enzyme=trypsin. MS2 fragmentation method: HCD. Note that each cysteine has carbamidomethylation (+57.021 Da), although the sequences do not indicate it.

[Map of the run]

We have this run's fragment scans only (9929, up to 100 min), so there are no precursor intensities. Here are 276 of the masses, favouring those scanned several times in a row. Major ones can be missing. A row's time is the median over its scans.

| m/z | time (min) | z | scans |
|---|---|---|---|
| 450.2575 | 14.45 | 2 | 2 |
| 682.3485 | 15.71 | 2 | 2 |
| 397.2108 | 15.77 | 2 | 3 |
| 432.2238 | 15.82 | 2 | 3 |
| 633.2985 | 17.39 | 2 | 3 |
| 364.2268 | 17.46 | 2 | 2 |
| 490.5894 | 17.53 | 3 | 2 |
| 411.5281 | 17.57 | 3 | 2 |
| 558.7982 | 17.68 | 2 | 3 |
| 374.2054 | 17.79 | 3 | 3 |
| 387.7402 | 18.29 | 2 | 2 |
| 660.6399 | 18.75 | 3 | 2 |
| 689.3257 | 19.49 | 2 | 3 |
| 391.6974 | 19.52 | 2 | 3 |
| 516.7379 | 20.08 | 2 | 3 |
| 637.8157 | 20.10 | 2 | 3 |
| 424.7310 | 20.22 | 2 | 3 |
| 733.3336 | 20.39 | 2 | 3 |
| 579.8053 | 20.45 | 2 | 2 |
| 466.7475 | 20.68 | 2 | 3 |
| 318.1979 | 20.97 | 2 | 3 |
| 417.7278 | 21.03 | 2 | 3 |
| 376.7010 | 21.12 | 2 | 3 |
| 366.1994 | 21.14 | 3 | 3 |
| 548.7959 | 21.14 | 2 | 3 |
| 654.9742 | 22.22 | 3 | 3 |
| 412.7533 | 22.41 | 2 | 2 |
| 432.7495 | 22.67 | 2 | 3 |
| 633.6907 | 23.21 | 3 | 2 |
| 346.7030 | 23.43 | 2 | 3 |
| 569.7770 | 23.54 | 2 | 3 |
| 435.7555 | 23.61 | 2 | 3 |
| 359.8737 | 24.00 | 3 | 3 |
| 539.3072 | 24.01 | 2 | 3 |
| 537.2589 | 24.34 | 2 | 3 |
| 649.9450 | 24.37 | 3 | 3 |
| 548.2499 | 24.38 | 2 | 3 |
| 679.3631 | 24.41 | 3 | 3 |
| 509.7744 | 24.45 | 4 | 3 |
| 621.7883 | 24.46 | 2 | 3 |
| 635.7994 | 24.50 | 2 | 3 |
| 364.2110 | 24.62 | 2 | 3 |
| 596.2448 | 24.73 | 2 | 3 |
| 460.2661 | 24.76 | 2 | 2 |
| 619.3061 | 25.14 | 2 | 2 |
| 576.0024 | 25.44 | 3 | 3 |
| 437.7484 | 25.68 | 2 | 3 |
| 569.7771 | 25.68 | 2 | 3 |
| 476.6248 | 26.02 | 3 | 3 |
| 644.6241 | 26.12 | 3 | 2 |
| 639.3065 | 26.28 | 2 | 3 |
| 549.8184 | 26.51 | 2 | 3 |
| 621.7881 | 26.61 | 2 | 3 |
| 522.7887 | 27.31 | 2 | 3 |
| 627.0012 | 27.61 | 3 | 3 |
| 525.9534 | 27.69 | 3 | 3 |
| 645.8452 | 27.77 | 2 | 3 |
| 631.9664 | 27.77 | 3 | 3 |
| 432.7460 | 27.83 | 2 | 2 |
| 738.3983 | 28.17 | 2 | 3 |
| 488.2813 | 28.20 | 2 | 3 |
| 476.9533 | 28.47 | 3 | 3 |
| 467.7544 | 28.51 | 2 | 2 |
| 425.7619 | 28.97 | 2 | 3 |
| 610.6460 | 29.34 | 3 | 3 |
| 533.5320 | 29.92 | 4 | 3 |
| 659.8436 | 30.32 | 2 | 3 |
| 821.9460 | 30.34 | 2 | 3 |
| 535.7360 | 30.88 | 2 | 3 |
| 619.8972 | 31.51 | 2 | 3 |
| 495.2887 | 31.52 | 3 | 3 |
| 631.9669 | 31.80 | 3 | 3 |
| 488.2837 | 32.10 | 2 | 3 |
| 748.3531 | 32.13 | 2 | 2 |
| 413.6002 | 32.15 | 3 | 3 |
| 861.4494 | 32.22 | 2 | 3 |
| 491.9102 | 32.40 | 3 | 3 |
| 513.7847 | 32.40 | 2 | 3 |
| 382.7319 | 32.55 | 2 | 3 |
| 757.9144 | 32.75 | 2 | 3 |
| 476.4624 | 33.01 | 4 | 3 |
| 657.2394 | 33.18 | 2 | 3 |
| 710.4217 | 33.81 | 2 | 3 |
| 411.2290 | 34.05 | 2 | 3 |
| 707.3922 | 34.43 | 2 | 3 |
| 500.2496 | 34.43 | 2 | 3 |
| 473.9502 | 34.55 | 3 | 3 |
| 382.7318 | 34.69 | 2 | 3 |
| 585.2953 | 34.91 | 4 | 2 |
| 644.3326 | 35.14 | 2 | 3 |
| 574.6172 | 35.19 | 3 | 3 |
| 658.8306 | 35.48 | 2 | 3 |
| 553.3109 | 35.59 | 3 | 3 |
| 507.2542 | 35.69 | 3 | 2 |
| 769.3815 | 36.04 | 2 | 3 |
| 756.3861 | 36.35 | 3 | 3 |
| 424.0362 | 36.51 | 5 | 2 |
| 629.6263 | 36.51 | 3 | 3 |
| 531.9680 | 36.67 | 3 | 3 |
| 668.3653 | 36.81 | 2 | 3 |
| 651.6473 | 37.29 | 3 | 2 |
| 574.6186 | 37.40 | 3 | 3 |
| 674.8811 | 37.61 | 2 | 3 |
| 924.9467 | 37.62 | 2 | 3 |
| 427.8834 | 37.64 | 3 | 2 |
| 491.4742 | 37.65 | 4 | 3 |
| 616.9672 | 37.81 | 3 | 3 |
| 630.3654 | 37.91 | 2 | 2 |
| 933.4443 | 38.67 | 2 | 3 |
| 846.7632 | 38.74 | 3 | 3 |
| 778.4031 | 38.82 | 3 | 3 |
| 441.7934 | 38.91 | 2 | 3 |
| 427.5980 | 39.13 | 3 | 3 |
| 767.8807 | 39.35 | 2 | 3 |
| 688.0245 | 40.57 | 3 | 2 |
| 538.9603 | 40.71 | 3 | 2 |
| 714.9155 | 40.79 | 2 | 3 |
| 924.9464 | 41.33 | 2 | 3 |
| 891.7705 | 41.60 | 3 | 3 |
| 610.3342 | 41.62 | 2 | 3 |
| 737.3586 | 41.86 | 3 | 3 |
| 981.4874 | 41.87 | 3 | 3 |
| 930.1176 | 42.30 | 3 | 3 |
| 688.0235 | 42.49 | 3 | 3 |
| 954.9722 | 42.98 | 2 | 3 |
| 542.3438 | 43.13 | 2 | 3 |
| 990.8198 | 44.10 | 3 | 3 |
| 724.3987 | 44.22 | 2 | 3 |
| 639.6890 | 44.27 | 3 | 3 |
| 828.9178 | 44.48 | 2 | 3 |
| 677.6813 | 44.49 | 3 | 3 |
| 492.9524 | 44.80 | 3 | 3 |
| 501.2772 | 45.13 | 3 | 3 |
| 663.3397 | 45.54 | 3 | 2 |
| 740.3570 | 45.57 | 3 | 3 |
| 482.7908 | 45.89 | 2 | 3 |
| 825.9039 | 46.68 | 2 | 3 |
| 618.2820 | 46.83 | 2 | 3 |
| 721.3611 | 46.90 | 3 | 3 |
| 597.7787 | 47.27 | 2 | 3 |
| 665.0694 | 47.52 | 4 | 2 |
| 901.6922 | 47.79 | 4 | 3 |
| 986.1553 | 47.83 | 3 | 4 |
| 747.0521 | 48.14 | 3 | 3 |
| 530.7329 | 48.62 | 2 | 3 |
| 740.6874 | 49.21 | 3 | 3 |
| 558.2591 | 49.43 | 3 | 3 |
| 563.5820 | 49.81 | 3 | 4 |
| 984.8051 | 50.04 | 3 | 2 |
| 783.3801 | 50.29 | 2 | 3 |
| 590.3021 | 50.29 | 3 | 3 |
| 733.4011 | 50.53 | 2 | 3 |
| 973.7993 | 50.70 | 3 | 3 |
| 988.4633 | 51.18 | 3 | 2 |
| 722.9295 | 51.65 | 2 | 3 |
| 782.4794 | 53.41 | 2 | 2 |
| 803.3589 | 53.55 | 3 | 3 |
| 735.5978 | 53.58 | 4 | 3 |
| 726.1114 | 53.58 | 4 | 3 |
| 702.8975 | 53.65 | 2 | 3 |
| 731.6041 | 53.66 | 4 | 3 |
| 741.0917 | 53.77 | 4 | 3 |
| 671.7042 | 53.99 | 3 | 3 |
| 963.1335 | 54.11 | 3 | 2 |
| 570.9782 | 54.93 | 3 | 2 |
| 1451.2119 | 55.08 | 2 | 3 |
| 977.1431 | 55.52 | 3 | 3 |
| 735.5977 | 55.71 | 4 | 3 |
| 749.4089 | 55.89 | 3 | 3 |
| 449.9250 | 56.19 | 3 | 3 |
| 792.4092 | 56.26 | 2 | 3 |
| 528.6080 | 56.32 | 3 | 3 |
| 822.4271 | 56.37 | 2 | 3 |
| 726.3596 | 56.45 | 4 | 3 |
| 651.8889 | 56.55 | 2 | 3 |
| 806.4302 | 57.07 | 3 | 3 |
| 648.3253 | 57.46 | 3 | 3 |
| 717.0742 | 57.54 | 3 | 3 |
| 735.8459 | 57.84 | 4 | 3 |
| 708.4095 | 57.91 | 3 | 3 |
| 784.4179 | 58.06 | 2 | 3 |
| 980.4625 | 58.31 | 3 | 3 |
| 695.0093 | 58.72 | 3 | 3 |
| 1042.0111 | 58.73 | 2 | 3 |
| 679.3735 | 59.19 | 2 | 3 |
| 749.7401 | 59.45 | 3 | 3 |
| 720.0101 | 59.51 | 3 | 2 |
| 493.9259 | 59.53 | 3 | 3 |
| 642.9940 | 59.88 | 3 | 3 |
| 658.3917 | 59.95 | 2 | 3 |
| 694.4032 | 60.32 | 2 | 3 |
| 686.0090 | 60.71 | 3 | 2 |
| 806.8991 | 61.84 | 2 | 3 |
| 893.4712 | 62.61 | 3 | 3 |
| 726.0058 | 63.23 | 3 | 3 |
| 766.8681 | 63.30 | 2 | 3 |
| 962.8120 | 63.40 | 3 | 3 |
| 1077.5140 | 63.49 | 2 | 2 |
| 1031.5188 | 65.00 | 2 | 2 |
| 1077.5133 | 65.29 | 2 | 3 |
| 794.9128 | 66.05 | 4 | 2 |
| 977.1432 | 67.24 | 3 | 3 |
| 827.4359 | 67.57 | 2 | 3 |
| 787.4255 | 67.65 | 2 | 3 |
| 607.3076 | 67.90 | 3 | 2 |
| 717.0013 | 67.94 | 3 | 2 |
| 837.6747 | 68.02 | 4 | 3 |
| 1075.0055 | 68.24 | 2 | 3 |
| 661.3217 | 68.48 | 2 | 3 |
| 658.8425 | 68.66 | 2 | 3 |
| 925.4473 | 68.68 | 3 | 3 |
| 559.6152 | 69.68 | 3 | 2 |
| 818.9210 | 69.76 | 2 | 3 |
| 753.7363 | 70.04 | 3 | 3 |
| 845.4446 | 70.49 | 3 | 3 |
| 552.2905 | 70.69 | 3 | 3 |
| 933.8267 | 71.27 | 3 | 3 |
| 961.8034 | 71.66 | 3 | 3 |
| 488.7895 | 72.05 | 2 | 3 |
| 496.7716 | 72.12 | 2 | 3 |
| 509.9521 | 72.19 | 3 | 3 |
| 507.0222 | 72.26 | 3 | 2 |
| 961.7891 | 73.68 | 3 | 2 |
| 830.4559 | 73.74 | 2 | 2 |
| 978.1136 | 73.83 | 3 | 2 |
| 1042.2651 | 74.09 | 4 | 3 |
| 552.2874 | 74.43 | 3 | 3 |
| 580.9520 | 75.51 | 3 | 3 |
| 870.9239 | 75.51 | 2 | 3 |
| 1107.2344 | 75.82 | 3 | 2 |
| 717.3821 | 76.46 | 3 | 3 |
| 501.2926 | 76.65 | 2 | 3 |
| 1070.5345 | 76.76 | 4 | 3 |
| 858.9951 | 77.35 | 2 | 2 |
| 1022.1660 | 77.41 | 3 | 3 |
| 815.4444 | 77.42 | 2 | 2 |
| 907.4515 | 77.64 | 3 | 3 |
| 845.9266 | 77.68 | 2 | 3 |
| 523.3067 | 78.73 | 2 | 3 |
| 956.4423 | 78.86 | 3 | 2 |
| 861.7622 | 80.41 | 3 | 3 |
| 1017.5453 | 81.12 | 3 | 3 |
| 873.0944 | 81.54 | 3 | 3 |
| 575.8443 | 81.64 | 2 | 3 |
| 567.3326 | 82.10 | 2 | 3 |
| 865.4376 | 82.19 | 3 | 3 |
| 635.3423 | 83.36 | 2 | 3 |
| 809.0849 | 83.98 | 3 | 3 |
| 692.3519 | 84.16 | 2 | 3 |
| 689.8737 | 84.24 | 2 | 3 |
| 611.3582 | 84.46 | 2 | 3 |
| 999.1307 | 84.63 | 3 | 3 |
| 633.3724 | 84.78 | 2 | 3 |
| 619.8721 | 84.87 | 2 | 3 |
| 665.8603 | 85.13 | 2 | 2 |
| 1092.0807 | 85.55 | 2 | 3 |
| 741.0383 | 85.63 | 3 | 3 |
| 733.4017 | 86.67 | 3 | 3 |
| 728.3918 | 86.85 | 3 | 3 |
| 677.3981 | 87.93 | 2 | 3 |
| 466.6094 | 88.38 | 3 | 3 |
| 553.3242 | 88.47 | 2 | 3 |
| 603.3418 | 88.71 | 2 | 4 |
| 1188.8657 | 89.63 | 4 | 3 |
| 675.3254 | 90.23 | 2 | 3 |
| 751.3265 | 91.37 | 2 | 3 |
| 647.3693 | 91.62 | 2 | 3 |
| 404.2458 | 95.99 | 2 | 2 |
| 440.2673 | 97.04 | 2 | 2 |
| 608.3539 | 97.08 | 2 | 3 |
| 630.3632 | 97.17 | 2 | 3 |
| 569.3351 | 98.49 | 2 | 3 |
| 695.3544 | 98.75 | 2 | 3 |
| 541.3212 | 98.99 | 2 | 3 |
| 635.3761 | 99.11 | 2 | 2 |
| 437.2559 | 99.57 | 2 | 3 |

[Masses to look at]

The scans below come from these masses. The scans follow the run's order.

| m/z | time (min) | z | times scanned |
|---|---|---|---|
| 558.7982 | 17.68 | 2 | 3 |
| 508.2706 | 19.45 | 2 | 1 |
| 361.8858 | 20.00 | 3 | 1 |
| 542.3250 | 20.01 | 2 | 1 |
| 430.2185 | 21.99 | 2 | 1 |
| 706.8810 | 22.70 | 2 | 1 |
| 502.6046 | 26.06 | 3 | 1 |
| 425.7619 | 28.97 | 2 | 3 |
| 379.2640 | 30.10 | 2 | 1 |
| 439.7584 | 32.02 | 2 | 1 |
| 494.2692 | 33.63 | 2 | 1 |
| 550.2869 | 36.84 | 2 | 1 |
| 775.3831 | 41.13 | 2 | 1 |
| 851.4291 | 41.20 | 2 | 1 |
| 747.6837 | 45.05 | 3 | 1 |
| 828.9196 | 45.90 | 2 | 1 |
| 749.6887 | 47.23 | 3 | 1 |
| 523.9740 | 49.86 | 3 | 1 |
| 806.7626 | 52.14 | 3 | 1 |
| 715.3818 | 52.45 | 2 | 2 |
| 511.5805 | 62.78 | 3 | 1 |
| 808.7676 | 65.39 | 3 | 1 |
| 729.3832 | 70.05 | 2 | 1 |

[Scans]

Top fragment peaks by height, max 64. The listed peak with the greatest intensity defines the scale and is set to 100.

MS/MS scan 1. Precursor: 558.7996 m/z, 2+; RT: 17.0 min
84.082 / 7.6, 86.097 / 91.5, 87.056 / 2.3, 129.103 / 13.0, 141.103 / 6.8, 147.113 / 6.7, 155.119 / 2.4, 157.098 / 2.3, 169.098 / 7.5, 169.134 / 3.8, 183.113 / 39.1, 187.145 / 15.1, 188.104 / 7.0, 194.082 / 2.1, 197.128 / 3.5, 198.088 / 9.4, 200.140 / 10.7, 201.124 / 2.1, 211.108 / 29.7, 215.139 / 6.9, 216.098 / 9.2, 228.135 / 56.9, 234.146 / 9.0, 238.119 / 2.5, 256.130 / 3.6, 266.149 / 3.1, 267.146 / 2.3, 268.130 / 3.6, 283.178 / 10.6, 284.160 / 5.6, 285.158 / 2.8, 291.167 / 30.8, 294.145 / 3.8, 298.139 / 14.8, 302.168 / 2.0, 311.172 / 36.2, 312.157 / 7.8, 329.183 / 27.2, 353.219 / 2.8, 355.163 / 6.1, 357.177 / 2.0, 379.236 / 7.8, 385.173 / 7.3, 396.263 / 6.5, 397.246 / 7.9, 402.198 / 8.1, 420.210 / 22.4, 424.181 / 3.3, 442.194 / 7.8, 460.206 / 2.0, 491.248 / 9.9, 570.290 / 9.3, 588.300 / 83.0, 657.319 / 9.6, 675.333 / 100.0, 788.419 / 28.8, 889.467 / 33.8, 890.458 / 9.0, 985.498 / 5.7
Sequences that fit:
1. LNTLSPAEGSK, very high
Annotated peaks:
84.082 / 7.6 Imm-K-NH3, 86.097 / 91.5 Imm-L/I, 87.056 / 2.3 Imm-N, 129.103 / 13.0 y1-H2O, 141.103 / 6.8 PA-CO internal, 147.113 / 6.7 y1, 155.119 / 2.4 ?, 157.098 / 2.3 ?, 169.098 / 7.5 PA internal, 169.134 / 3.8 ?, 183.113 / 39.1 LS-H2O internal, 187.145 / 15.1 TL-CO internal, 188.104 / 7.0 NT-CO internal, 194.082 / 2.1 ?, 197.128 / 3.5 TL-H2O internal, 198.088 / 9.4 NT-H2O internal, 200.140 / 10.7 a2, 201.124 / 2.1 LS internal, 211.108 / 29.7 b2-NH3, 215.139 / 6.9 TL internal, 216.098 / 9.2 NT internal, 228.135 / 56.9 b2, 234.146 / 9.0 y2, 238.119 / 2.5 SPA-H2O internal, 256.130 / 3.6 SPA internal, 266.149 / 3.1 ?, 267.146 / 2.3 ?, 268.130 / 3.6 ?, 283.178 / 10.6 ?, 284.160 / 5.6 ?, 285.158 / 2.8 ?, 291.167 / 30.8 y3, 294.145 / 3.8 ?, 298.139 / 14.8 PAE internal, 302.168 / 2.0 ?, 311.172 / 36.2 b3-H2O, 312.157 / 7.8 b3-NH3, 329.183 / 27.2 b3, 353.219 / 2.8 ?, 355.163 / 6.1 PAEG internal, 357.177 / 2.0 ?, 379.236 / 7.8 ?, 385.173 / 7.3 SPAE internal, 396.263 / 6.5 ?, 397.246 / 7.9 ?, 402.198 / 8.1 y4-H2O, 420.210 / 22.4 y4, 424.181 / 3.3 ?, 442.194 / 7.8 PAEGS internal, 460.206 / 2.0 ?, 491.248 / 9.9 y5, 570.290 / 9.3 y6-H2O, 588.300 / 83.0 y6, 657.319 / 9.6 y7-H2O, 675.333 / 100.0 y7, 788.419 / 28.8 y8, 889.467 / 33.8 y9, 890.458 / 9.0 ?, 985.498 / 5.7 y10-H2O

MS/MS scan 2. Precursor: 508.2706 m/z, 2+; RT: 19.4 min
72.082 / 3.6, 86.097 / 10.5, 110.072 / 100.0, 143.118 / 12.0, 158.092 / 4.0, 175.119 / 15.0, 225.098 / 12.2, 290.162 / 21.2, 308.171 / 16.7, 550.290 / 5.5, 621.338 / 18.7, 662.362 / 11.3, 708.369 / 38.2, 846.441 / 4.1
Sequences that fit:
1. GLHSAFT[Formyl]VR, high
Annotated peaks:
72.082 / 3.6 Imm-V, 86.097 / 10.5 Imm-L/I, 110.072 / 100.0 Imm-H, 143.118 / 12.0 a2, 158.092 / 4.0 y1-NH3, 175.119 / 15.0 y1, 225.098 / 12.2 HS internal, 290.162 / 21.2 b3-H2O, 308.171 / 16.7 b3, 550.290 / 5.5 ?, 621.338 / 18.7 y5, 662.362 / 11.3 ?, 708.369 / 38.2 y6, 846.441 / 4.1 ?

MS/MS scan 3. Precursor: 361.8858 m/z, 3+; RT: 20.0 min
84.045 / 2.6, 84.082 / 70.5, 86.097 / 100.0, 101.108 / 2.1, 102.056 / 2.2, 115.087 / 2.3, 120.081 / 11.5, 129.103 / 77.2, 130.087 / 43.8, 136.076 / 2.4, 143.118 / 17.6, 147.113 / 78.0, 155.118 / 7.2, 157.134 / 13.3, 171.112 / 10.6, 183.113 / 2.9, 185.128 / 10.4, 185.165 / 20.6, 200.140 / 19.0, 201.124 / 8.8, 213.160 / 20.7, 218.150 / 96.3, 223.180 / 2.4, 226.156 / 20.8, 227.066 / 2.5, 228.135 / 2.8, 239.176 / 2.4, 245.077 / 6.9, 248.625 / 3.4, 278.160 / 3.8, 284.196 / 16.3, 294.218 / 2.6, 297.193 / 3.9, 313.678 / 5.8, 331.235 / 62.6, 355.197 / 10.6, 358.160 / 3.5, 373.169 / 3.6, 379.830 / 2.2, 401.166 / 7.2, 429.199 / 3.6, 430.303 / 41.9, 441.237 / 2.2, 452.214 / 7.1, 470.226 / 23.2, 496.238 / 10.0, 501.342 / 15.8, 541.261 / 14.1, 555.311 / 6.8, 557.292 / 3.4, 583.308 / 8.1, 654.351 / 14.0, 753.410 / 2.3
Sequences that fit: unassigned

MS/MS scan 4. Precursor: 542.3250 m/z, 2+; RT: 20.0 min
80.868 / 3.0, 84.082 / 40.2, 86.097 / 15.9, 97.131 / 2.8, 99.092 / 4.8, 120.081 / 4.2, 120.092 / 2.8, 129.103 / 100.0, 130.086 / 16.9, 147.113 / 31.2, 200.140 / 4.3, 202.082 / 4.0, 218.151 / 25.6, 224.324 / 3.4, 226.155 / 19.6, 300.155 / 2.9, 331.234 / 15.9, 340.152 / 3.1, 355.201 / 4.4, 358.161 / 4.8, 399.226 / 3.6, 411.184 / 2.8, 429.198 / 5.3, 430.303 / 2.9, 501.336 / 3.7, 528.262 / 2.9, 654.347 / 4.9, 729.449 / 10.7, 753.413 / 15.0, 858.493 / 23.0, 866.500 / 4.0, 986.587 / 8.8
Sequences that fit:
1. KPELDAKLVA, moderate
Annotated peaks:
80.868 / 3.0 ?, 84.082 / 40.2 Imm-K-NH3, 86.097 / 15.9 Imm-L/I, 97.131 / 2.8 ?, 99.092 / 4.8 ?, 120.081 / 4.2 ?, 120.092 / 2.8 ?, 129.103 / 100.0 ?, 130.086 / 16.9 ?, 147.113 / 31.2 ?, 200.140 / 4.3 ?, 202.082 / 4.0 ?, 218.151 / 25.6 ?, 224.324 / 3.4 ?, 226.155 / 19.6 b2, 300.155 / 2.9 LDA internal, 331.234 / 15.9 ?, 340.152 / 3.1 ELD-H2O internal, 355.201 / 4.4 b3, 358.161 / 4.8 ELD internal, 399.226 / 3.6 ?, 411.184 / 2.8 ?, 429.198 / 5.3 ELDA internal, 430.303 / 2.9 y4, 501.336 / 3.7 y5, 528.262 / 2.9 ?, 654.347 / 4.9 b6, 729.449 / 10.7 y7, 753.413 / 15.0 ?, 858.493 / 23.0 y8, 866.500 / 4.0 ?, 986.587 / 8.8 ?

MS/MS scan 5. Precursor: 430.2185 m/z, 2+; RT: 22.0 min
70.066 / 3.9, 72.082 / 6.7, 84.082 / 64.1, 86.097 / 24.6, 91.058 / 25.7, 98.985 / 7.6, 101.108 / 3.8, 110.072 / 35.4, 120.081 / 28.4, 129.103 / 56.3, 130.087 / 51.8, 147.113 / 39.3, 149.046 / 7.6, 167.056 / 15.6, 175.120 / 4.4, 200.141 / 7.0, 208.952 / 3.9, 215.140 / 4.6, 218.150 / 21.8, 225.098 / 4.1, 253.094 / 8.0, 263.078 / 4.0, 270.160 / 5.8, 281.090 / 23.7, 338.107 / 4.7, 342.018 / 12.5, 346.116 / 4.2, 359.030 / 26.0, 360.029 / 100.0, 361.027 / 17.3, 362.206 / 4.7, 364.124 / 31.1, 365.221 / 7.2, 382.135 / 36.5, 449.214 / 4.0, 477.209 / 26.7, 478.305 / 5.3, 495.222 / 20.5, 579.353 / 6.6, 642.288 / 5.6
Sequences that fit:
1. [Formyl]-DHTLFAK, high
Annotated peaks:
70.066 / 3.9 ?, 72.082 / 6.7 ?, 84.082 / 64.1 Imm-K-NH3, 86.097 / 24.6 Imm-L/I, 91.058 / 25.7 ?, 98.985 / 7.6 ?, 101.108 / 3.8 Imm-K, 110.072 / 35.4 Imm-H, 120.081 / 28.4 Imm-F, 129.103 / 56.3 y1-H2O, 130.087 / 51.8 y1-NH3, 147.113 / 39.3 y1, 149.046 / 7.6 ?, 167.056 / 15.6 ?, 175.120 / 4.4 ?, 200.141 / 7.0 y2-H2O, 208.952 / 3.9 ?, 215.140 / 4.6 TL internal, 218.150 / 21.8 y2, 225.098 / 4.1 ?, 253.094 / 8.0 a2, 263.078 / 4.0 b2-H2O, 270.160 / 5.8 ?, 281.090 / 23.7 b2, 338.107 / 4.7 ?, 342.018 / 12.5 ?, 346.116 / 4.2 ?, 359.030 / 26.0 ?, 360.029 / 100.0 ?, 361.027 / 17.3 ?, 362.206 / 4.7 TLF internal, 364.124 / 31.1 b3-H2O, 365.221 / 7.2 y3, 382.135 / 36.5 b3, 449.214 / 4.0 ?, 477.209 / 26.7 b4-H2O, 478.305 / 5.3 y4, 495.222 / 20.5 b4, 579.353 / 6.6 y5, 642.288 / 5.6 b5

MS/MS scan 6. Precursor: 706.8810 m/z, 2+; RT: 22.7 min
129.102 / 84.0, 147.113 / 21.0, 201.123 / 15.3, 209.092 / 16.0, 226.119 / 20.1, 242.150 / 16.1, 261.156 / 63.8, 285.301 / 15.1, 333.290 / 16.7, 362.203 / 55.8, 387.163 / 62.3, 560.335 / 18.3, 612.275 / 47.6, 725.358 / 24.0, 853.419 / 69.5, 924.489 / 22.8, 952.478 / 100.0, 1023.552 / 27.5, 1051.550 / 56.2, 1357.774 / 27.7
Sequences that fit:
1. [Formyl]-SRDPQLQVVTNK, moderate
2. S[Formyl]RDPQLQVVTNK, very low
Localization is not certain.
Annotated peaks, taking the likeliest candidate:
129.102 / 84.0 y1-H2O, 147.113 / 21.0 y1, 201.123 / 15.3 VT internal, 209.092 / 16.0 ?, 226.119 / 20.1 PQ internal, 242.150 / 16.1 QL internal, 261.156 / 63.8 y2, 285.301 / 15.1 ?, 333.290 / 16.7 ?, 362.203 / 55.8 y3, 387.163 / 62.3 b3, 560.335 / 18.3 y5, 612.275 / 47.6 b5, 725.358 / 24.0 b6, 853.419 / 69.5 b7, 924.489 / 22.8 a8, 952.478 / 100.0 b8, 1023.552 / 27.5 a9, 1051.550 / 56.2 b9, 1357.774 / 27.7 ?

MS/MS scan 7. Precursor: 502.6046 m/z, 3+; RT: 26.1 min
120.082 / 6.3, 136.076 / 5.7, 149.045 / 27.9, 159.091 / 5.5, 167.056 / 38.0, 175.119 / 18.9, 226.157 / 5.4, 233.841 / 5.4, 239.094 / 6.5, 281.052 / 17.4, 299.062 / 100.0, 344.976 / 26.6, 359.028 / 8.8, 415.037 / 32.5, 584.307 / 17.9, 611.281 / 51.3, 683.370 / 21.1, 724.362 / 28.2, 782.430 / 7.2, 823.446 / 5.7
Sequences that fit:
1. PKDGSVVVLGYTDR, high
Annotated peaks:
120.082 / 6.3 ?, 136.076 / 5.7 Imm-Y, 149.045 / 27.9 ?, 159.091 / 5.5 ?, 167.056 / 38.0 ?, 175.119 / 18.9 y1, 226.157 / 5.4 b2, 233.841 / 5.4 ?, 239.094 / 6.5 ?, 281.052 / 17.4 ?, 299.062 / 100.0 ?, 344.976 / 26.6 ?, 359.028 / 8.8 ?, 415.037 / 32.5 ?, 584.307 / 17.9 b6, 611.281 / 51.3 y5, 683.370 / 21.1 b7, 724.362 / 28.2 y6, 782.430 / 7.2 b8, 823.446 / 5.7 y7

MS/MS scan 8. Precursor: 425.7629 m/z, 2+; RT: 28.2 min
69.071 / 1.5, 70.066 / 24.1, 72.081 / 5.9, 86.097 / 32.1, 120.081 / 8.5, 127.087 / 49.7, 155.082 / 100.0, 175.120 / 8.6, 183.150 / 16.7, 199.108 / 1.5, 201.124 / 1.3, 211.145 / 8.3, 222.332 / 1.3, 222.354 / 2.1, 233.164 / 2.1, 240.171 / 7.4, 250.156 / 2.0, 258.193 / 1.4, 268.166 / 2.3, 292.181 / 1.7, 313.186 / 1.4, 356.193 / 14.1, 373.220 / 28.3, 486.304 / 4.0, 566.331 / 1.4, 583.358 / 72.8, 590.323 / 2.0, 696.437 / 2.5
Sequences that fit:
1. GPIPLPTR, very high
Annotated peaks:
69.071 / 1.5 ?, 70.066 / 24.1 Imm-P, 72.081 / 5.9 ?, 86.097 / 32.1 Imm-L/I, 120.081 / 8.5 ?, 127.087 / 49.7 a2, 155.082 / 100.0 b2, 175.120 / 8.6 y1, 183.150 / 16.7 PI-CO internal, 199.108 / 1.5 PT internal, 201.124 / 1.3 ?, 211.145 / 8.3 PI internal, 222.332 / 1.3 ?, 222.354 / 2.1 ?, 233.164 / 2.1 ?, 240.171 / 7.4 a3, 250.156 / 2.0 b3-H2O, 258.193 / 1.4 ?, 268.166 / 2.3 b3, 292.181 / 1.7 y5++, 313.186 / 1.4 ?, 356.193 / 14.1 y3-NH3, 373.220 / 28.3 y3, 486.304 / 4.0 y4, 566.331 / 1.4 y5-NH3, 583.358 / 72.8 y5, 590.323 / 2.0 ?, 696.437 / 2.5 y6

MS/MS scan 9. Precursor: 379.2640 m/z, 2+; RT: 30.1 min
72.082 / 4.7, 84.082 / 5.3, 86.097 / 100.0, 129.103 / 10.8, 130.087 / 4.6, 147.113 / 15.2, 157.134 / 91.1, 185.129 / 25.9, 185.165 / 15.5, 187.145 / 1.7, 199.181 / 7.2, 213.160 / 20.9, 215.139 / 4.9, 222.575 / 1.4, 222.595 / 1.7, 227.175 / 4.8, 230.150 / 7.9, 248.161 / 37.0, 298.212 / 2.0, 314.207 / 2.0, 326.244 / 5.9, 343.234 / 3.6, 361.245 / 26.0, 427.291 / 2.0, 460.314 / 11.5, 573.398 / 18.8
Sequences that fit:
1. ALLVLTK, very high
Annotated peaks:
72.082 / 4.7 Imm-V, 84.082 / 5.3 Imm-K-NH3, 86.097 / 100.0 Imm-L/I, 129.103 / 10.8 y1-H2O, 130.087 / 4.6 y1-NH3, 147.113 / 15.2 y1, 157.134 / 91.1 a2, 185.129 / 25.9 b2, 185.165 / 15.5 LV-CO internal, 187.145 / 1.7 LT-CO internal, 199.181 / 7.2 LL-CO internal, 213.160 / 20.9 LV internal, 215.139 / 4.9 LT internal, 222.575 / 1.4 ?, 222.595 / 1.7 ?, 227.175 / 4.8 LL internal, 230.150 / 7.9 y2-H2O, 248.161 / 37.0 y2, 298.212 / 2.0 b3, 314.207 / 2.0 VLT internal, 326.244 / 5.9 LLV internal, 343.234 / 3.6 y3-H2O, 361.245 / 26.0 y3, 427.291 / 2.0 LVLT internal, 460.314 / 11.5 y4, 573.398 / 18.8 y5

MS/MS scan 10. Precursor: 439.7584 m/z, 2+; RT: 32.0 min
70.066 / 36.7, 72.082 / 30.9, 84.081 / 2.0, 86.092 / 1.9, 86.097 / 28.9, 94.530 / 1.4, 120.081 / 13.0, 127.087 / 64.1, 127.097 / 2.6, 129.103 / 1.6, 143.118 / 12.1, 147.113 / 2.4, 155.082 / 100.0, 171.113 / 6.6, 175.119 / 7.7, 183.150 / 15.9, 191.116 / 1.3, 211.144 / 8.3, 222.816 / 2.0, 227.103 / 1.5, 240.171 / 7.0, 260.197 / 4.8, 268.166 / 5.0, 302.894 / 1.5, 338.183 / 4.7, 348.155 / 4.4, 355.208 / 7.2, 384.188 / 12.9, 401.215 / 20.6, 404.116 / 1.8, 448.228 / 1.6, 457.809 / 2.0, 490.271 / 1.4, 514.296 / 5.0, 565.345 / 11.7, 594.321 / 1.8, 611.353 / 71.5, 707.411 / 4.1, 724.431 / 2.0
Relative to scan 8, this peptide measures about 27.99 Da heavier. Recurring here: scan 8's b2, b3 and y1. Moved by the same mass: scan 8's y3 to 401.215, y4 to 514.296, y5 to 611.353, y6 to 724.431.
Sequences that fit:
1. GPIPLPT[Formyl]R, high
Annotated peaks:
70.066 / 36.7 Imm-P, 72.082 / 30.9 ?, 84.081 / 2.0 ?, 86.092 / 1.9 ?, 86.097 / 28.9 Imm-L/I, 94.530 / 1.4 ?, 120.081 / 13.0 ?, 127.087 / 64.1 a2, 127.097 / 2.6 ?, 129.103 / 1.6 ?, 143.118 / 12.1 ?, 147.113 / 2.4 ?, 155.082 / 100.0 b2, 171.113 / 6.6 ?, 175.119 / 7.7 y1, 183.150 / 15.9 PI-CO internal, 191.116 / 1.3 ?, 211.144 / 8.3 PI internal, 222.816 / 2.0 ?, 227.103 / 1.5 PT[Formyl] internal, 240.171 / 7.0 a3, 260.197 / 4.8 ?, 268.166 / 5.0 b3, 302.894 / 1.5 ?, 338.183 / 4.7 ?, 348.155 / 4.4 ?, 355.208 / 7.2 ?, 384.188 / 12.9 y3-NH3, 401.215 / 20.6 y3, 404.116 / 1.8 ?, 448.228 / 1.6 ?, 457.809 / 2.0 ?, 490.271 / 1.4 ?, 514.296 / 5.0 y4, 565.345 / 11.7 ?, 594.321 / 1.8 y5-NH3, 611.353 / 71.5 y5, 707.411 / 4.1 y6-NH3, 724.431 / 2.0 y6

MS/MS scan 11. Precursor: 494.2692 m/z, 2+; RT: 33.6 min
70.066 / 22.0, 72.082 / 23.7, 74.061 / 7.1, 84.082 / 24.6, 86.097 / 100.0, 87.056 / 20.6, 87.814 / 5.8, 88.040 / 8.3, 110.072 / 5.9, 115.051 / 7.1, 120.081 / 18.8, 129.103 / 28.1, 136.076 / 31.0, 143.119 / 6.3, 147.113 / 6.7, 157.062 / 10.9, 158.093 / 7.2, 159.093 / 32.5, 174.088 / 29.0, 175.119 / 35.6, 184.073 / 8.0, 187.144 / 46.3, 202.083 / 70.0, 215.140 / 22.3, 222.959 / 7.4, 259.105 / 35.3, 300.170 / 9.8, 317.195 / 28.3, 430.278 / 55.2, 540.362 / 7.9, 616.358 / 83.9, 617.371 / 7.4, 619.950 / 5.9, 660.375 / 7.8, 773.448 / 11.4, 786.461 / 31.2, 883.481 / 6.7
Sequences that fit:
1. NSGLWLAAR, high
Annotated peaks:
70.066 / 22.0 ?, 72.082 / 23.7 ?, 74.061 / 7.1 ?, 84.082 / 24.6 ?, 86.097 / 100.0 Imm-L/I, 87.056 / 20.6 a1, 87.814 / 5.8 ?, 88.040 / 8.3 ?, 110.072 / 5.9 ?, 115.051 / 7.1 ?, 120.081 / 18.8 ?, 129.103 / 28.1 ?, 136.076 / 31.0 ?, 143.119 / 6.3 ?, 147.113 / 6.7 ?, 157.062 / 10.9 ?, 158.093 / 7.2 y1-NH3, 159.093 / 32.5 Imm-W, 174.088 / 29.0 a2, 175.119 / 35.6 y1, 184.073 / 8.0 b2-H2O, 187.144 / 46.3 ?, 202.083 / 70.0 b2, 215.140 / 22.3 ?, 222.959 / 7.4 ?, 259.105 / 35.3 b3, 300.170 / 9.8 y3-NH3, 317.195 / 28.3 y3, 430.278 / 55.2 y4, 540.362 / 7.9 ?, 616.358 / 83.9 y5, 617.371 / 7.4 ?, 619.950 / 5.9 ?, 660.375 / 7.8 ?, 773.448 / 11.4 ?, 786.461 / 31.2 y7, 883.481 / 6.7 ?

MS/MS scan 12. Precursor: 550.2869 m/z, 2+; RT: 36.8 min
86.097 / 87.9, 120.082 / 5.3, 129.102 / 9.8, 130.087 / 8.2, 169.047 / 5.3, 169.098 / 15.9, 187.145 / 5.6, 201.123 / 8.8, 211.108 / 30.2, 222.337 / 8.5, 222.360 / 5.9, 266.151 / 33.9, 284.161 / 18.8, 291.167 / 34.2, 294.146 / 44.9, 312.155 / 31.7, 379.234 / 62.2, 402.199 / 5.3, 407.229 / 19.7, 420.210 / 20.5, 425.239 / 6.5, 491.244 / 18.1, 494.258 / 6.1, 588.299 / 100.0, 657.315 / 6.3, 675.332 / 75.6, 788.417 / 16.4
Against scan 1, the neutral mass is about 17.03 Da lighter. Shared peaks include scan 1's y3, y4, y5, y6, y7 and y8. Shifted by that mass: that scan's b2 to 211.108, b3 to 312.155.
Sequences that fit:
1. LN[Ammonia-loss]TLSPAEGSK, moderate
Annotated peaks:
86.097 / 87.9 Imm-L/I, 120.082 / 5.3 ?, 129.102 / 9.8 y1-H2O, 130.087 / 8.2 y1-NH3, 169.047 / 5.3 ?, 169.098 / 15.9 PA internal, 187.145 / 5.6 ?, 201.123 / 8.8 LS internal, 211.108 / 30.2 b2, 222.337 / 8.5 ?, 222.360 / 5.9 ?, 266.151 / 33.9 ?, 284.161 / 18.8 a3, 291.167 / 34.2 y3, 294.146 / 44.9 b3-H2O, 312.155 / 31.7 b3, 379.234 / 62.2 ?, 402.199 / 5.3 y4-H2O, 407.229 / 19.7 b4-H2O, 420.210 / 20.5 y4, 425.239 / 6.5 b4, 491.244 / 18.1 y5, 494.258 / 6.1 b5-H2O, 588.299 / 100.0 y6, 657.315 / 6.3 y7-H2O, 675.332 / 75.6 y7, 788.417 / 16.4 y8

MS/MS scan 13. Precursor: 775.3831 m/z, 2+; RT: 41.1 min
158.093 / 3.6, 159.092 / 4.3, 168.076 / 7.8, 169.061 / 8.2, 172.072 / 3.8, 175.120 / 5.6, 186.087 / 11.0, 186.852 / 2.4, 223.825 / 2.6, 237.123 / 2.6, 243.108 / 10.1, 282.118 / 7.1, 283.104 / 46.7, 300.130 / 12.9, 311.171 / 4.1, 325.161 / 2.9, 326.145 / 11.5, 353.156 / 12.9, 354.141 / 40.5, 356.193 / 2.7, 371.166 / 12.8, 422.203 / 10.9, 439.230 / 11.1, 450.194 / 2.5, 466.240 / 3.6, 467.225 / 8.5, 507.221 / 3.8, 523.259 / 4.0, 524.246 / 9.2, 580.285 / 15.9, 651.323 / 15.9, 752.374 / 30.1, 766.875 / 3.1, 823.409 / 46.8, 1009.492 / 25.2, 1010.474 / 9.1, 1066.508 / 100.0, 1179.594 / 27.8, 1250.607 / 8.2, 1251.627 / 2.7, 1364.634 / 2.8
Sequences that fit:
1. QGNALGWATAGGSGFR, very high
Annotated peaks:
158.093 / 3.6 a2, 159.092 / 4.3 Imm-W, 168.076 / 7.8 b2-H2O, 169.061 / 8.2 b2-NH3, 172.072 / 3.8 GN internal, 175.120 / 5.6 y1, 186.087 / 11.0 b2, 186.852 / 2.4 ?, 223.825 / 2.6 ?, 237.123 / 2.6 ?, 243.108 / 10.1 GNA internal, 282.118 / 7.1 b3-H2O, 283.104 / 46.7 b3-NH3, 300.130 / 12.9 b3, 311.171 / 4.1 ?, 325.161 / 2.9 ?, 326.145 / 11.5 ?, 353.156 / 12.9 b4-H2O, 354.141 / 40.5 b4-NH3, 356.193 / 2.7 GNAL internal, 371.166 / 12.8 b4, 422.203 / 10.9 ?, 439.230 / 11.1 ?, 450.194 / 2.5 ?, 466.240 / 3.6 y4, 467.225 / 8.5 b5-NH3, 507.221 / 3.8 ?, 523.259 / 4.0 y5, 524.246 / 9.2 b6-NH3, 580.285 / 15.9 y6, 651.323 / 15.9 y7, 752.374 / 30.1 y8, 766.875 / 3.1 precursor-NH3++, 823.409 / 46.8 y9, 1009.492 / 25.2 y10, 1010.474 / 9.1 b11-NH3, 1066.508 / 100.0 y11, 1179.594 / 27.8 y12, 1250.607 / 8.2 y13, 1251.627 / 2.7 ?, 1364.634 / 2.8 ?

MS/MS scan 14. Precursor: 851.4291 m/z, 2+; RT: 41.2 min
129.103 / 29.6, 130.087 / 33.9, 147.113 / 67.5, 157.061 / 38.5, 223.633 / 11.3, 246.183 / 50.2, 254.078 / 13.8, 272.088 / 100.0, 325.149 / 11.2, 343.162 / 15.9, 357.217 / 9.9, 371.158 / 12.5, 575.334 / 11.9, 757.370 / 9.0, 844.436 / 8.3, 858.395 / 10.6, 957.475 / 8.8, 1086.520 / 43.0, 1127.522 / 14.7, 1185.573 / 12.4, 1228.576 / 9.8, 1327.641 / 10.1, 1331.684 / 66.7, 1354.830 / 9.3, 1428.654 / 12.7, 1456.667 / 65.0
Sequences that fit:
1. [Formyl]-QDVPSFRPGDTVEVK, high
Annotated peaks:
129.103 / 29.6 y1-H2O, 130.087 / 33.9 y1-NH3, 147.113 / 67.5 y1, 157.061 / 38.5 b1, 223.633 / 11.3 ?, 246.183 / 50.2 y2, 254.078 / 13.8 b2-H2O, 272.088 / 100.0 b2, 325.149 / 11.2 ?, 343.162 / 15.9 a3, 357.217 / 9.9 y3-H2O, 371.158 / 12.5 b3, 575.334 / 11.9 y5, 757.370 / 9.0 ?, 844.436 / 8.3 y8, 858.395 / 10.6 b7, 957.475 / 8.8 ?, 1086.520 / 43.0 ?, 1127.522 / 14.7 b10, 1185.573 / 12.4 ?, 1228.576 / 9.8 b11, 1327.641 / 10.1 b12, 1331.684 / 66.7 y12, 1354.830 / 9.3 ?, 1428.654 / 12.7 ?, 1456.667 / 65.0 b13

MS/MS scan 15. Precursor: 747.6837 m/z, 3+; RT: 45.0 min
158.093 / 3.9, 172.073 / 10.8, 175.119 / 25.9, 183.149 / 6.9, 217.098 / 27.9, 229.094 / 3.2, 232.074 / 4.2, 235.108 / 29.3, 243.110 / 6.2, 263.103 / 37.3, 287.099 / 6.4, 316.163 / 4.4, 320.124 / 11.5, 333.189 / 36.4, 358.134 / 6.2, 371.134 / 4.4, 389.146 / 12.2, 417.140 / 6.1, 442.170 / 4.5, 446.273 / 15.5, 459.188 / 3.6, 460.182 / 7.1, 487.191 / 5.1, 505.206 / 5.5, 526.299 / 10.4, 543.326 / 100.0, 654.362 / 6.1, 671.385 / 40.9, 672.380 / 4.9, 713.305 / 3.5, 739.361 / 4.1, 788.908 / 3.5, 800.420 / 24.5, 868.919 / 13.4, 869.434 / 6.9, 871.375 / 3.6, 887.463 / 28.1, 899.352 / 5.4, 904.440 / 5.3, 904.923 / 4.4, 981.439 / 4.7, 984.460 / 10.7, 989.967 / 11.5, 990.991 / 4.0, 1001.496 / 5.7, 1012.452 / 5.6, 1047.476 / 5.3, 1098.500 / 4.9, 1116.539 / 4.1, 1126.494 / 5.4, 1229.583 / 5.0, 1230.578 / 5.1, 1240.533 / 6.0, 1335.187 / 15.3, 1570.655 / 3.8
Sequences that fit: no reliable match

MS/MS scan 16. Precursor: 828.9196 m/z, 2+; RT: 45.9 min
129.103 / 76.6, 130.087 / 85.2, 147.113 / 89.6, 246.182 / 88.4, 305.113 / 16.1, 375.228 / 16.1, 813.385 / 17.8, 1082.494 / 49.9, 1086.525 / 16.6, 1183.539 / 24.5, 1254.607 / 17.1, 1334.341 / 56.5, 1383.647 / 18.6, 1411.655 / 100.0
Sequences that fit:
1. Q[Ammonia-loss]DVPSFRPGDTVEVK, very low
Annotated peaks:
129.103 / 76.6 y1-H2O, 130.087 / 85.2 y1-NH3, 147.113 / 89.6 y1, 246.182 / 88.4 y2, 305.113 / 16.1 ?, 375.228 / 16.1 y3, 813.385 / 17.8 b7, 1082.494 / 49.9 b10, 1086.525 / 16.6 ?, 1183.539 / 24.5 b11, 1254.607 / 17.1 ?, 1334.341 / 56.5 ?, 1383.647 / 18.6 ?, 1411.655 / 100.0 b13

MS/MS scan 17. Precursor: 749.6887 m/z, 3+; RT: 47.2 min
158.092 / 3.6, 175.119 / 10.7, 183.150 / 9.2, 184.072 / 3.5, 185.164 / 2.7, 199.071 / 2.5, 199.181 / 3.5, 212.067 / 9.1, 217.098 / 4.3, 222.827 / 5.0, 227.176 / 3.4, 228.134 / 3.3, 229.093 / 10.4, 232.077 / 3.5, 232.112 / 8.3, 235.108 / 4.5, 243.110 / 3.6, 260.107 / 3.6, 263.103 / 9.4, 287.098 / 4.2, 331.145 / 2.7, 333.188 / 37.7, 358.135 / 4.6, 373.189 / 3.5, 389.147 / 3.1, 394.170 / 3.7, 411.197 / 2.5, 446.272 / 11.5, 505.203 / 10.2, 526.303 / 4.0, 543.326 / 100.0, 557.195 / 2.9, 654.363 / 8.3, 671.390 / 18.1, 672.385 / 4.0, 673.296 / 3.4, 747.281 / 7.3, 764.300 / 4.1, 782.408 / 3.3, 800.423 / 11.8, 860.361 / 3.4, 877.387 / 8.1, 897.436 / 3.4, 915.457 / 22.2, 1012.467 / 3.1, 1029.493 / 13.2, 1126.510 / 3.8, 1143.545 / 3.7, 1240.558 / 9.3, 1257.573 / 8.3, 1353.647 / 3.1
Sequences that fit:
1. FDGNACVILNNNS[Formyl]EQPIGTR, high
Annotated peaks:
158.092 / 3.6 y1-NH3, 175.119 / 10.7 y1, 183.150 / 9.2 ?, 184.072 / 3.5 ?, 185.164 / 2.7 ?, 199.071 / 2.5 ?, 199.181 / 3.5 IL-CO internal, 212.067 / 9.1 ?, 217.098 / 4.3 ?, 222.827 / 5.0 ?, 227.176 / 3.4 IL internal, 228.134 / 3.3 LN internal, 229.093 / 10.4 NN internal, 232.077 / 3.5 AC internal, 232.112 / 8.3 CV-CO internal, 235.108 / 4.5 a2, 243.110 / 3.6 GNA internal, 260.107 / 3.6 CV internal, 263.103 / 9.4 b2, 287.098 / 4.2 DGN internal, 331.145 / 2.7 ACV internal, 333.188 / 37.7 y3, 358.135 / 4.6 DGNA internal, 373.189 / 3.5 CVI internal, 389.147 / 3.1 ?, 394.170 / 3.7 ?, 411.197 / 2.5 ?, 446.272 / 11.5 y4, 505.203 / 10.2 b5, 526.303 / 4.0 y5-NH3, 543.326 / 100.0 y5, 557.195 / 2.9 ?, 654.363 / 8.3 y6-NH3, 671.390 / 18.1 y6, 672.385 / 4.0 ?, 673.296 / 3.4 ?, 747.281 / 7.3 b7-NH3, 764.300 / 4.1 b7, 782.408 / 3.3 y7-H2O, 800.423 / 11.8 y7, 860.361 / 3.4 b8-NH3, 877.387 / 8.1 b8, 897.436 / 3.4 y8-H2O, 915.457 / 22.2 y8, 1012.467 / 3.1 y9-NH3, 1029.493 / 13.2 y9, 1126.510 / 3.8 y10-NH3, 1143.545 / 3.7 y10, 1240.558 / 9.3 y11-NH3, 1257.573 / 8.3 y11, 1353.647 / 3.1 y12-NH3

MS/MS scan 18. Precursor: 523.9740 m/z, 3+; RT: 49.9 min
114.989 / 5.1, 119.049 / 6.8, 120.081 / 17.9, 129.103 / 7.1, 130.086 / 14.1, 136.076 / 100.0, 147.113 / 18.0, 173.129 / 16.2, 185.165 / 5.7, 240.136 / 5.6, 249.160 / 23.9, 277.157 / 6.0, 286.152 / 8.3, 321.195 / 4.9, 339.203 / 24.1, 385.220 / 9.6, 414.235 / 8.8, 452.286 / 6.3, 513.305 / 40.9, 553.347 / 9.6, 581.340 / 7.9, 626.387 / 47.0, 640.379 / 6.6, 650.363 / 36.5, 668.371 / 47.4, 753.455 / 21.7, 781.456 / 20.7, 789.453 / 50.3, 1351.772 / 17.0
Sequences that fit:
1. ERVPVSIYLVN[Ammonia-loss]GIK, moderate
Annotated peaks:
114.989 / 5.1 ?, 119.049 / 6.8 ?, 120.081 / 17.9 ?, 129.103 / 7.1 y1-H2O, 130.086 / 14.1 y1-NH3, 136.076 / 100.0 Imm-Y, 147.113 / 18.0 y1, 173.129 / 16.2 ?, 185.165 / 5.7 ?, 240.136 / 5.6 ?, 249.160 / 23.9 IY-CO internal, 277.157 / 6.0 IY internal, 286.152 / 8.3 b2, 321.195 / 4.9 ?, 339.203 / 24.1 ?, 385.220 / 9.6 b3, 414.235 / 8.8 y4, 452.286 / 6.3 ?, 513.305 / 40.9 y5, 553.347 / 9.6 a5, 581.340 / 7.9 b5, 626.387 / 47.0 y6, 640.379 / 6.6 a6, 650.363 / 36.5 b6-H2O, 668.371 / 47.4 b6, 753.455 / 21.7 ?, 781.456 / 20.7 b7, 789.453 / 50.3 y7, 1351.772 / 17.0 ?

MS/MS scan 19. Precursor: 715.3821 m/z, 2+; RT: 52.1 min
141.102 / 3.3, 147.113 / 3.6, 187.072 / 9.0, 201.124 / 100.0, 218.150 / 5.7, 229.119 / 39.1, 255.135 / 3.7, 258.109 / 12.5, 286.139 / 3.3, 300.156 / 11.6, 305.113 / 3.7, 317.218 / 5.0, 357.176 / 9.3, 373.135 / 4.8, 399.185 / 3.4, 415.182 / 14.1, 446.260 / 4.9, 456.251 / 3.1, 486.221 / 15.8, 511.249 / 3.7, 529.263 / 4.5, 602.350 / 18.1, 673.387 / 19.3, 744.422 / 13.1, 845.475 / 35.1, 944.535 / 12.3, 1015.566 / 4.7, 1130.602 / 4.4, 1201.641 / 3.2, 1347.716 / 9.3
Sequences that fit:
1. DIADAVTAAGVEVAK, very high
Annotated peaks:
141.102 / 3.3 ?, 147.113 / 3.6 y1, 187.072 / 9.0 AD internal, 201.124 / 100.0 a2, 218.150 / 5.7 y2, 229.119 / 39.1 b2, 255.135 / 3.7 ?, 258.109 / 12.5 ADA internal, 286.139 / 3.3 DAV internal, 300.156 / 11.6 b3, 305.113 / 3.7 ?, 317.218 / 5.0 y3, 357.176 / 9.3 ADAV internal, 373.135 / 4.8 ?, 399.185 / 3.4 ?, 415.182 / 14.1 b4, 446.260 / 4.9 y4, 456.251 / 3.1 ?, 486.221 / 15.8 b5, 511.249 / 3.7 ?, 529.263 / 4.5 ?, 602.350 / 18.1 y6, 673.387 / 19.3 y7, 744.422 / 13.1 y8, 845.475 / 35.1 y9, 944.535 / 12.3 y10, 1015.566 / 4.7 y11, 1130.602 / 4.4 y12, 1201.641 / 3.2 y13, 1347.716 / 9.3 ?

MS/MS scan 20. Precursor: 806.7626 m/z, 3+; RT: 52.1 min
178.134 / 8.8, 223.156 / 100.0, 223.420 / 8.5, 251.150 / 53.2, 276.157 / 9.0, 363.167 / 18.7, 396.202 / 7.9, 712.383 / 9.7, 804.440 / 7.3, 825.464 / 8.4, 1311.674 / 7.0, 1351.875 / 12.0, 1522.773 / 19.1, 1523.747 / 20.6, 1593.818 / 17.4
Sequences that fit:
1. HIYAQVIAPNGSEVLVAASTVEK, carrying a sodium ion in place of a proton (+21.982 Da) at an undetermined site, low
Annotated peaks:
178.134 / 8.8 ?, 223.156 / 100.0 a2, 223.420 / 8.5 ?, 251.150 / 53.2 b2, 276.157 / 9.0 y2, 363.167 / 18.7 YAQ internal, 396.202 / 7.9 b3-H2O, 712.383 / 9.7 b6, 804.440 / 7.3 y8, 825.464 / 8.4 b7, 1311.674 / 7.0 y13, 1351.875 / 12.0 ?, 1522.773 / 19.1 y15, 1523.747 / 20.6 ?, 1593.818 / 17.4 y16

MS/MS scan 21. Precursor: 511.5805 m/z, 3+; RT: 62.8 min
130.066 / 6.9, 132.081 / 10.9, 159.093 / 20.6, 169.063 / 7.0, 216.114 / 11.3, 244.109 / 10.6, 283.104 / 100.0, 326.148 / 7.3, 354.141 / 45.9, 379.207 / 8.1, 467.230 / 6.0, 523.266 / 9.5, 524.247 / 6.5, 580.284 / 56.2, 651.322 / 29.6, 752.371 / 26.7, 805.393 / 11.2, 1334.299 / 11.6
Relative to scan 13, this peptide measures about 17.03 Da lighter. Recurring here: that scan's y5, y6, y7 and y8. Moved by the same mass: that scan's b3 to 283.104, b4 to 354.141.
Sequences that fit:
1. [Gln->pyro-Glu]-QGNALGWATAGGSGFR, very high
Annotated peaks:
130.066 / 6.9 ?, 132.081 / 10.9 ?, 159.093 / 20.6 Imm-W, 169.063 / 7.0 b2, 216.114 / 11.3 GW-CO internal, 244.109 / 10.6 GW internal, 283.104 / 100.0 b3, 326.148 / 7.3 a4, 354.141 / 45.9 b4, 379.207 / 8.1 y3, 467.230 / 6.0 b5, 523.266 / 9.5 y5, 524.247 / 6.5 b6, 580.284 / 56.2 y6, 651.322 / 29.6 y7, 752.371 / 26.7 y8, 805.393 / 11.2 y9-H2O, 1334.299 / 11.6 ?

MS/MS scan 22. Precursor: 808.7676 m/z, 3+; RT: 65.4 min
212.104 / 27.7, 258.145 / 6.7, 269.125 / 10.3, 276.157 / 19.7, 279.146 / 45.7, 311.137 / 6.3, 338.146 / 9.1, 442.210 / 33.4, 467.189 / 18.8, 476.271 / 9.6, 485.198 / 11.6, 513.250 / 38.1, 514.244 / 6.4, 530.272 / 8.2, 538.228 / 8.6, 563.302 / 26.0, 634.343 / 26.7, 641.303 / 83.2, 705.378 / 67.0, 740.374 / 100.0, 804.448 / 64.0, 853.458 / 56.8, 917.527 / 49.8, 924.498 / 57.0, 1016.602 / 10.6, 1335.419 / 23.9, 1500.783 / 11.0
Sequences that fit:
1. [Formyl]-HIYAQVIAPNGSEVLVAASTVEK, high
Annotated peaks:
212.104 / 27.7 PN internal, 258.145 / 6.7 y2-H2O, 269.125 / 10.3 PNG internal, 276.157 / 19.7 y2, 279.146 / 45.7 b2, 311.137 / 6.3 ?, 338.146 / 9.1 ?, 442.210 / 33.4 b3, 467.189 / 18.8 ?, 476.271 / 9.6 y4, 485.198 / 11.6 PNGSE internal, 513.250 / 38.1 b4, 514.244 / 6.4 ?, 530.272 / 8.2 ?, 538.228 / 8.6 ?, 563.302 / 26.0 y5, 634.343 / 26.7 y6, 641.303 / 83.2 b5, 705.378 / 67.0 y7, 740.374 / 100.0 b6, 804.448 / 64.0 y8, 853.458 / 56.8 b7, 917.527 / 49.8 y9, 924.498 / 57.0 b8, 1016.602 / 10.6 y10, 1335.419 / 23.9 ?, 1500.783 / 11.0 y15

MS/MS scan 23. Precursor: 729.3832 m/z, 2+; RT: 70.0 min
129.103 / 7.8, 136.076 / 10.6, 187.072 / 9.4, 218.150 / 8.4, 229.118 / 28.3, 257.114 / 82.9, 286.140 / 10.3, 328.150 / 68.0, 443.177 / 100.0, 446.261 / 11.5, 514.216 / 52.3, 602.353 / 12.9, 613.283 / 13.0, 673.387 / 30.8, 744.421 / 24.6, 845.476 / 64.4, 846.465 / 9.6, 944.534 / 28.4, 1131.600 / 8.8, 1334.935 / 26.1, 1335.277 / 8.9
Compared with scan 19, this peptide measures about 28.00 Da heavier. Shared peaks include scan 19's y2, y4, y6, y7, y8, y9 and y10. Moved by the same mass: that scan's b2 to 257.114, b3 to 328.150, b4 to 443.177, b5 to 514.216.
Sequences that fit:
1. [Formyl]-DIADAVTAAGVEVAK, high
Annotated peaks:
129.103 / 7.8 y1-H2O, 136.076 / 10.6 ?, 187.072 / 9.4 AD internal, 218.150 / 8.4 y2, 229.118 / 28.3 a2, 257.114 / 82.9 b2, 286.140 / 10.3 DAV internal, 328.150 / 68.0 b3, 443.177 / 100.0 b4, 446.261 / 11.5 y4, 514.216 / 52.3 b5, 602.353 / 12.9 y6, 613.283 / 13.0 b6, 673.387 / 30.8 y7, 744.421 / 24.6 y8, 845.476 / 64.4 y9, 846.465 / 9.6 ?, 944.534 / 28.4 y10, 1131.600 / 8.8 ?, 1334.935 / 26.1 ?, 1335.277 / 8.9 ?

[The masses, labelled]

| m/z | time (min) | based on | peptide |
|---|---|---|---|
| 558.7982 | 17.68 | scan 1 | LNTLSPAEGSK |
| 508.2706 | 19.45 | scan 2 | GLHSAFT[Formyl]VR |
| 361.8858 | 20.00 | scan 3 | unassigned |
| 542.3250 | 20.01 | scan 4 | KPELDAKLVA (uncertain) |
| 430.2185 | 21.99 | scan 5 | [Formyl]-DHTLFAK |
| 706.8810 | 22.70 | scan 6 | [Formyl]-SRDPQLQVVTNK (site uncertain) |
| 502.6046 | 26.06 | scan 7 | PKDGSVVVLGYTDR |
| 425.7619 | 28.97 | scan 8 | GPIPLPTR |
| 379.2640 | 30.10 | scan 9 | ALLVLTK |
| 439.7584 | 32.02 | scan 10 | GPIPLPT[Formyl]R |
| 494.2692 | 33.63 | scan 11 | NSGLWLAAR |
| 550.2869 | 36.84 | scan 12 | LN[Ammonia-loss]TLSPAEGSK (uncertain) |
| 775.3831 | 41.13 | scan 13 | QGNALGWATAGGSGFR |
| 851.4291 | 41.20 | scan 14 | [Formyl]-QDVPSFRPGDTVEVK |
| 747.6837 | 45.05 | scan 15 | unassigned |
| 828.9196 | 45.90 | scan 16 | Q[Ammonia-loss]DVPSFRPGDTVEVK (only a guess) |
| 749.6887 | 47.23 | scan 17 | FDGNACVILNNNS[Formyl]EQPIGTR |
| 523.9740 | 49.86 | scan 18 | ERVPVSIYLVN[Ammonia-loss]GIK (uncertain) |
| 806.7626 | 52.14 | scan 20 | HIYAQVIAPNGSEVLVAASTVEK with a sodium ion in place of a proton (+21.982 Da) (unlocalised) (only a guess) |
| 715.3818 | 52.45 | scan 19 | DIADAVTAAGVEVAK |
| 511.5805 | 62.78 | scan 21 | [Gln->pyro-Glu]-QGNALGWATAGGSGFR |
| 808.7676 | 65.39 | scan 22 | [Formyl]-HIYAQVIAPNGSEVLVAASTVEK |
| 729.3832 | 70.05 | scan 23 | [Formyl]-DIADAVTAAGVEVAK |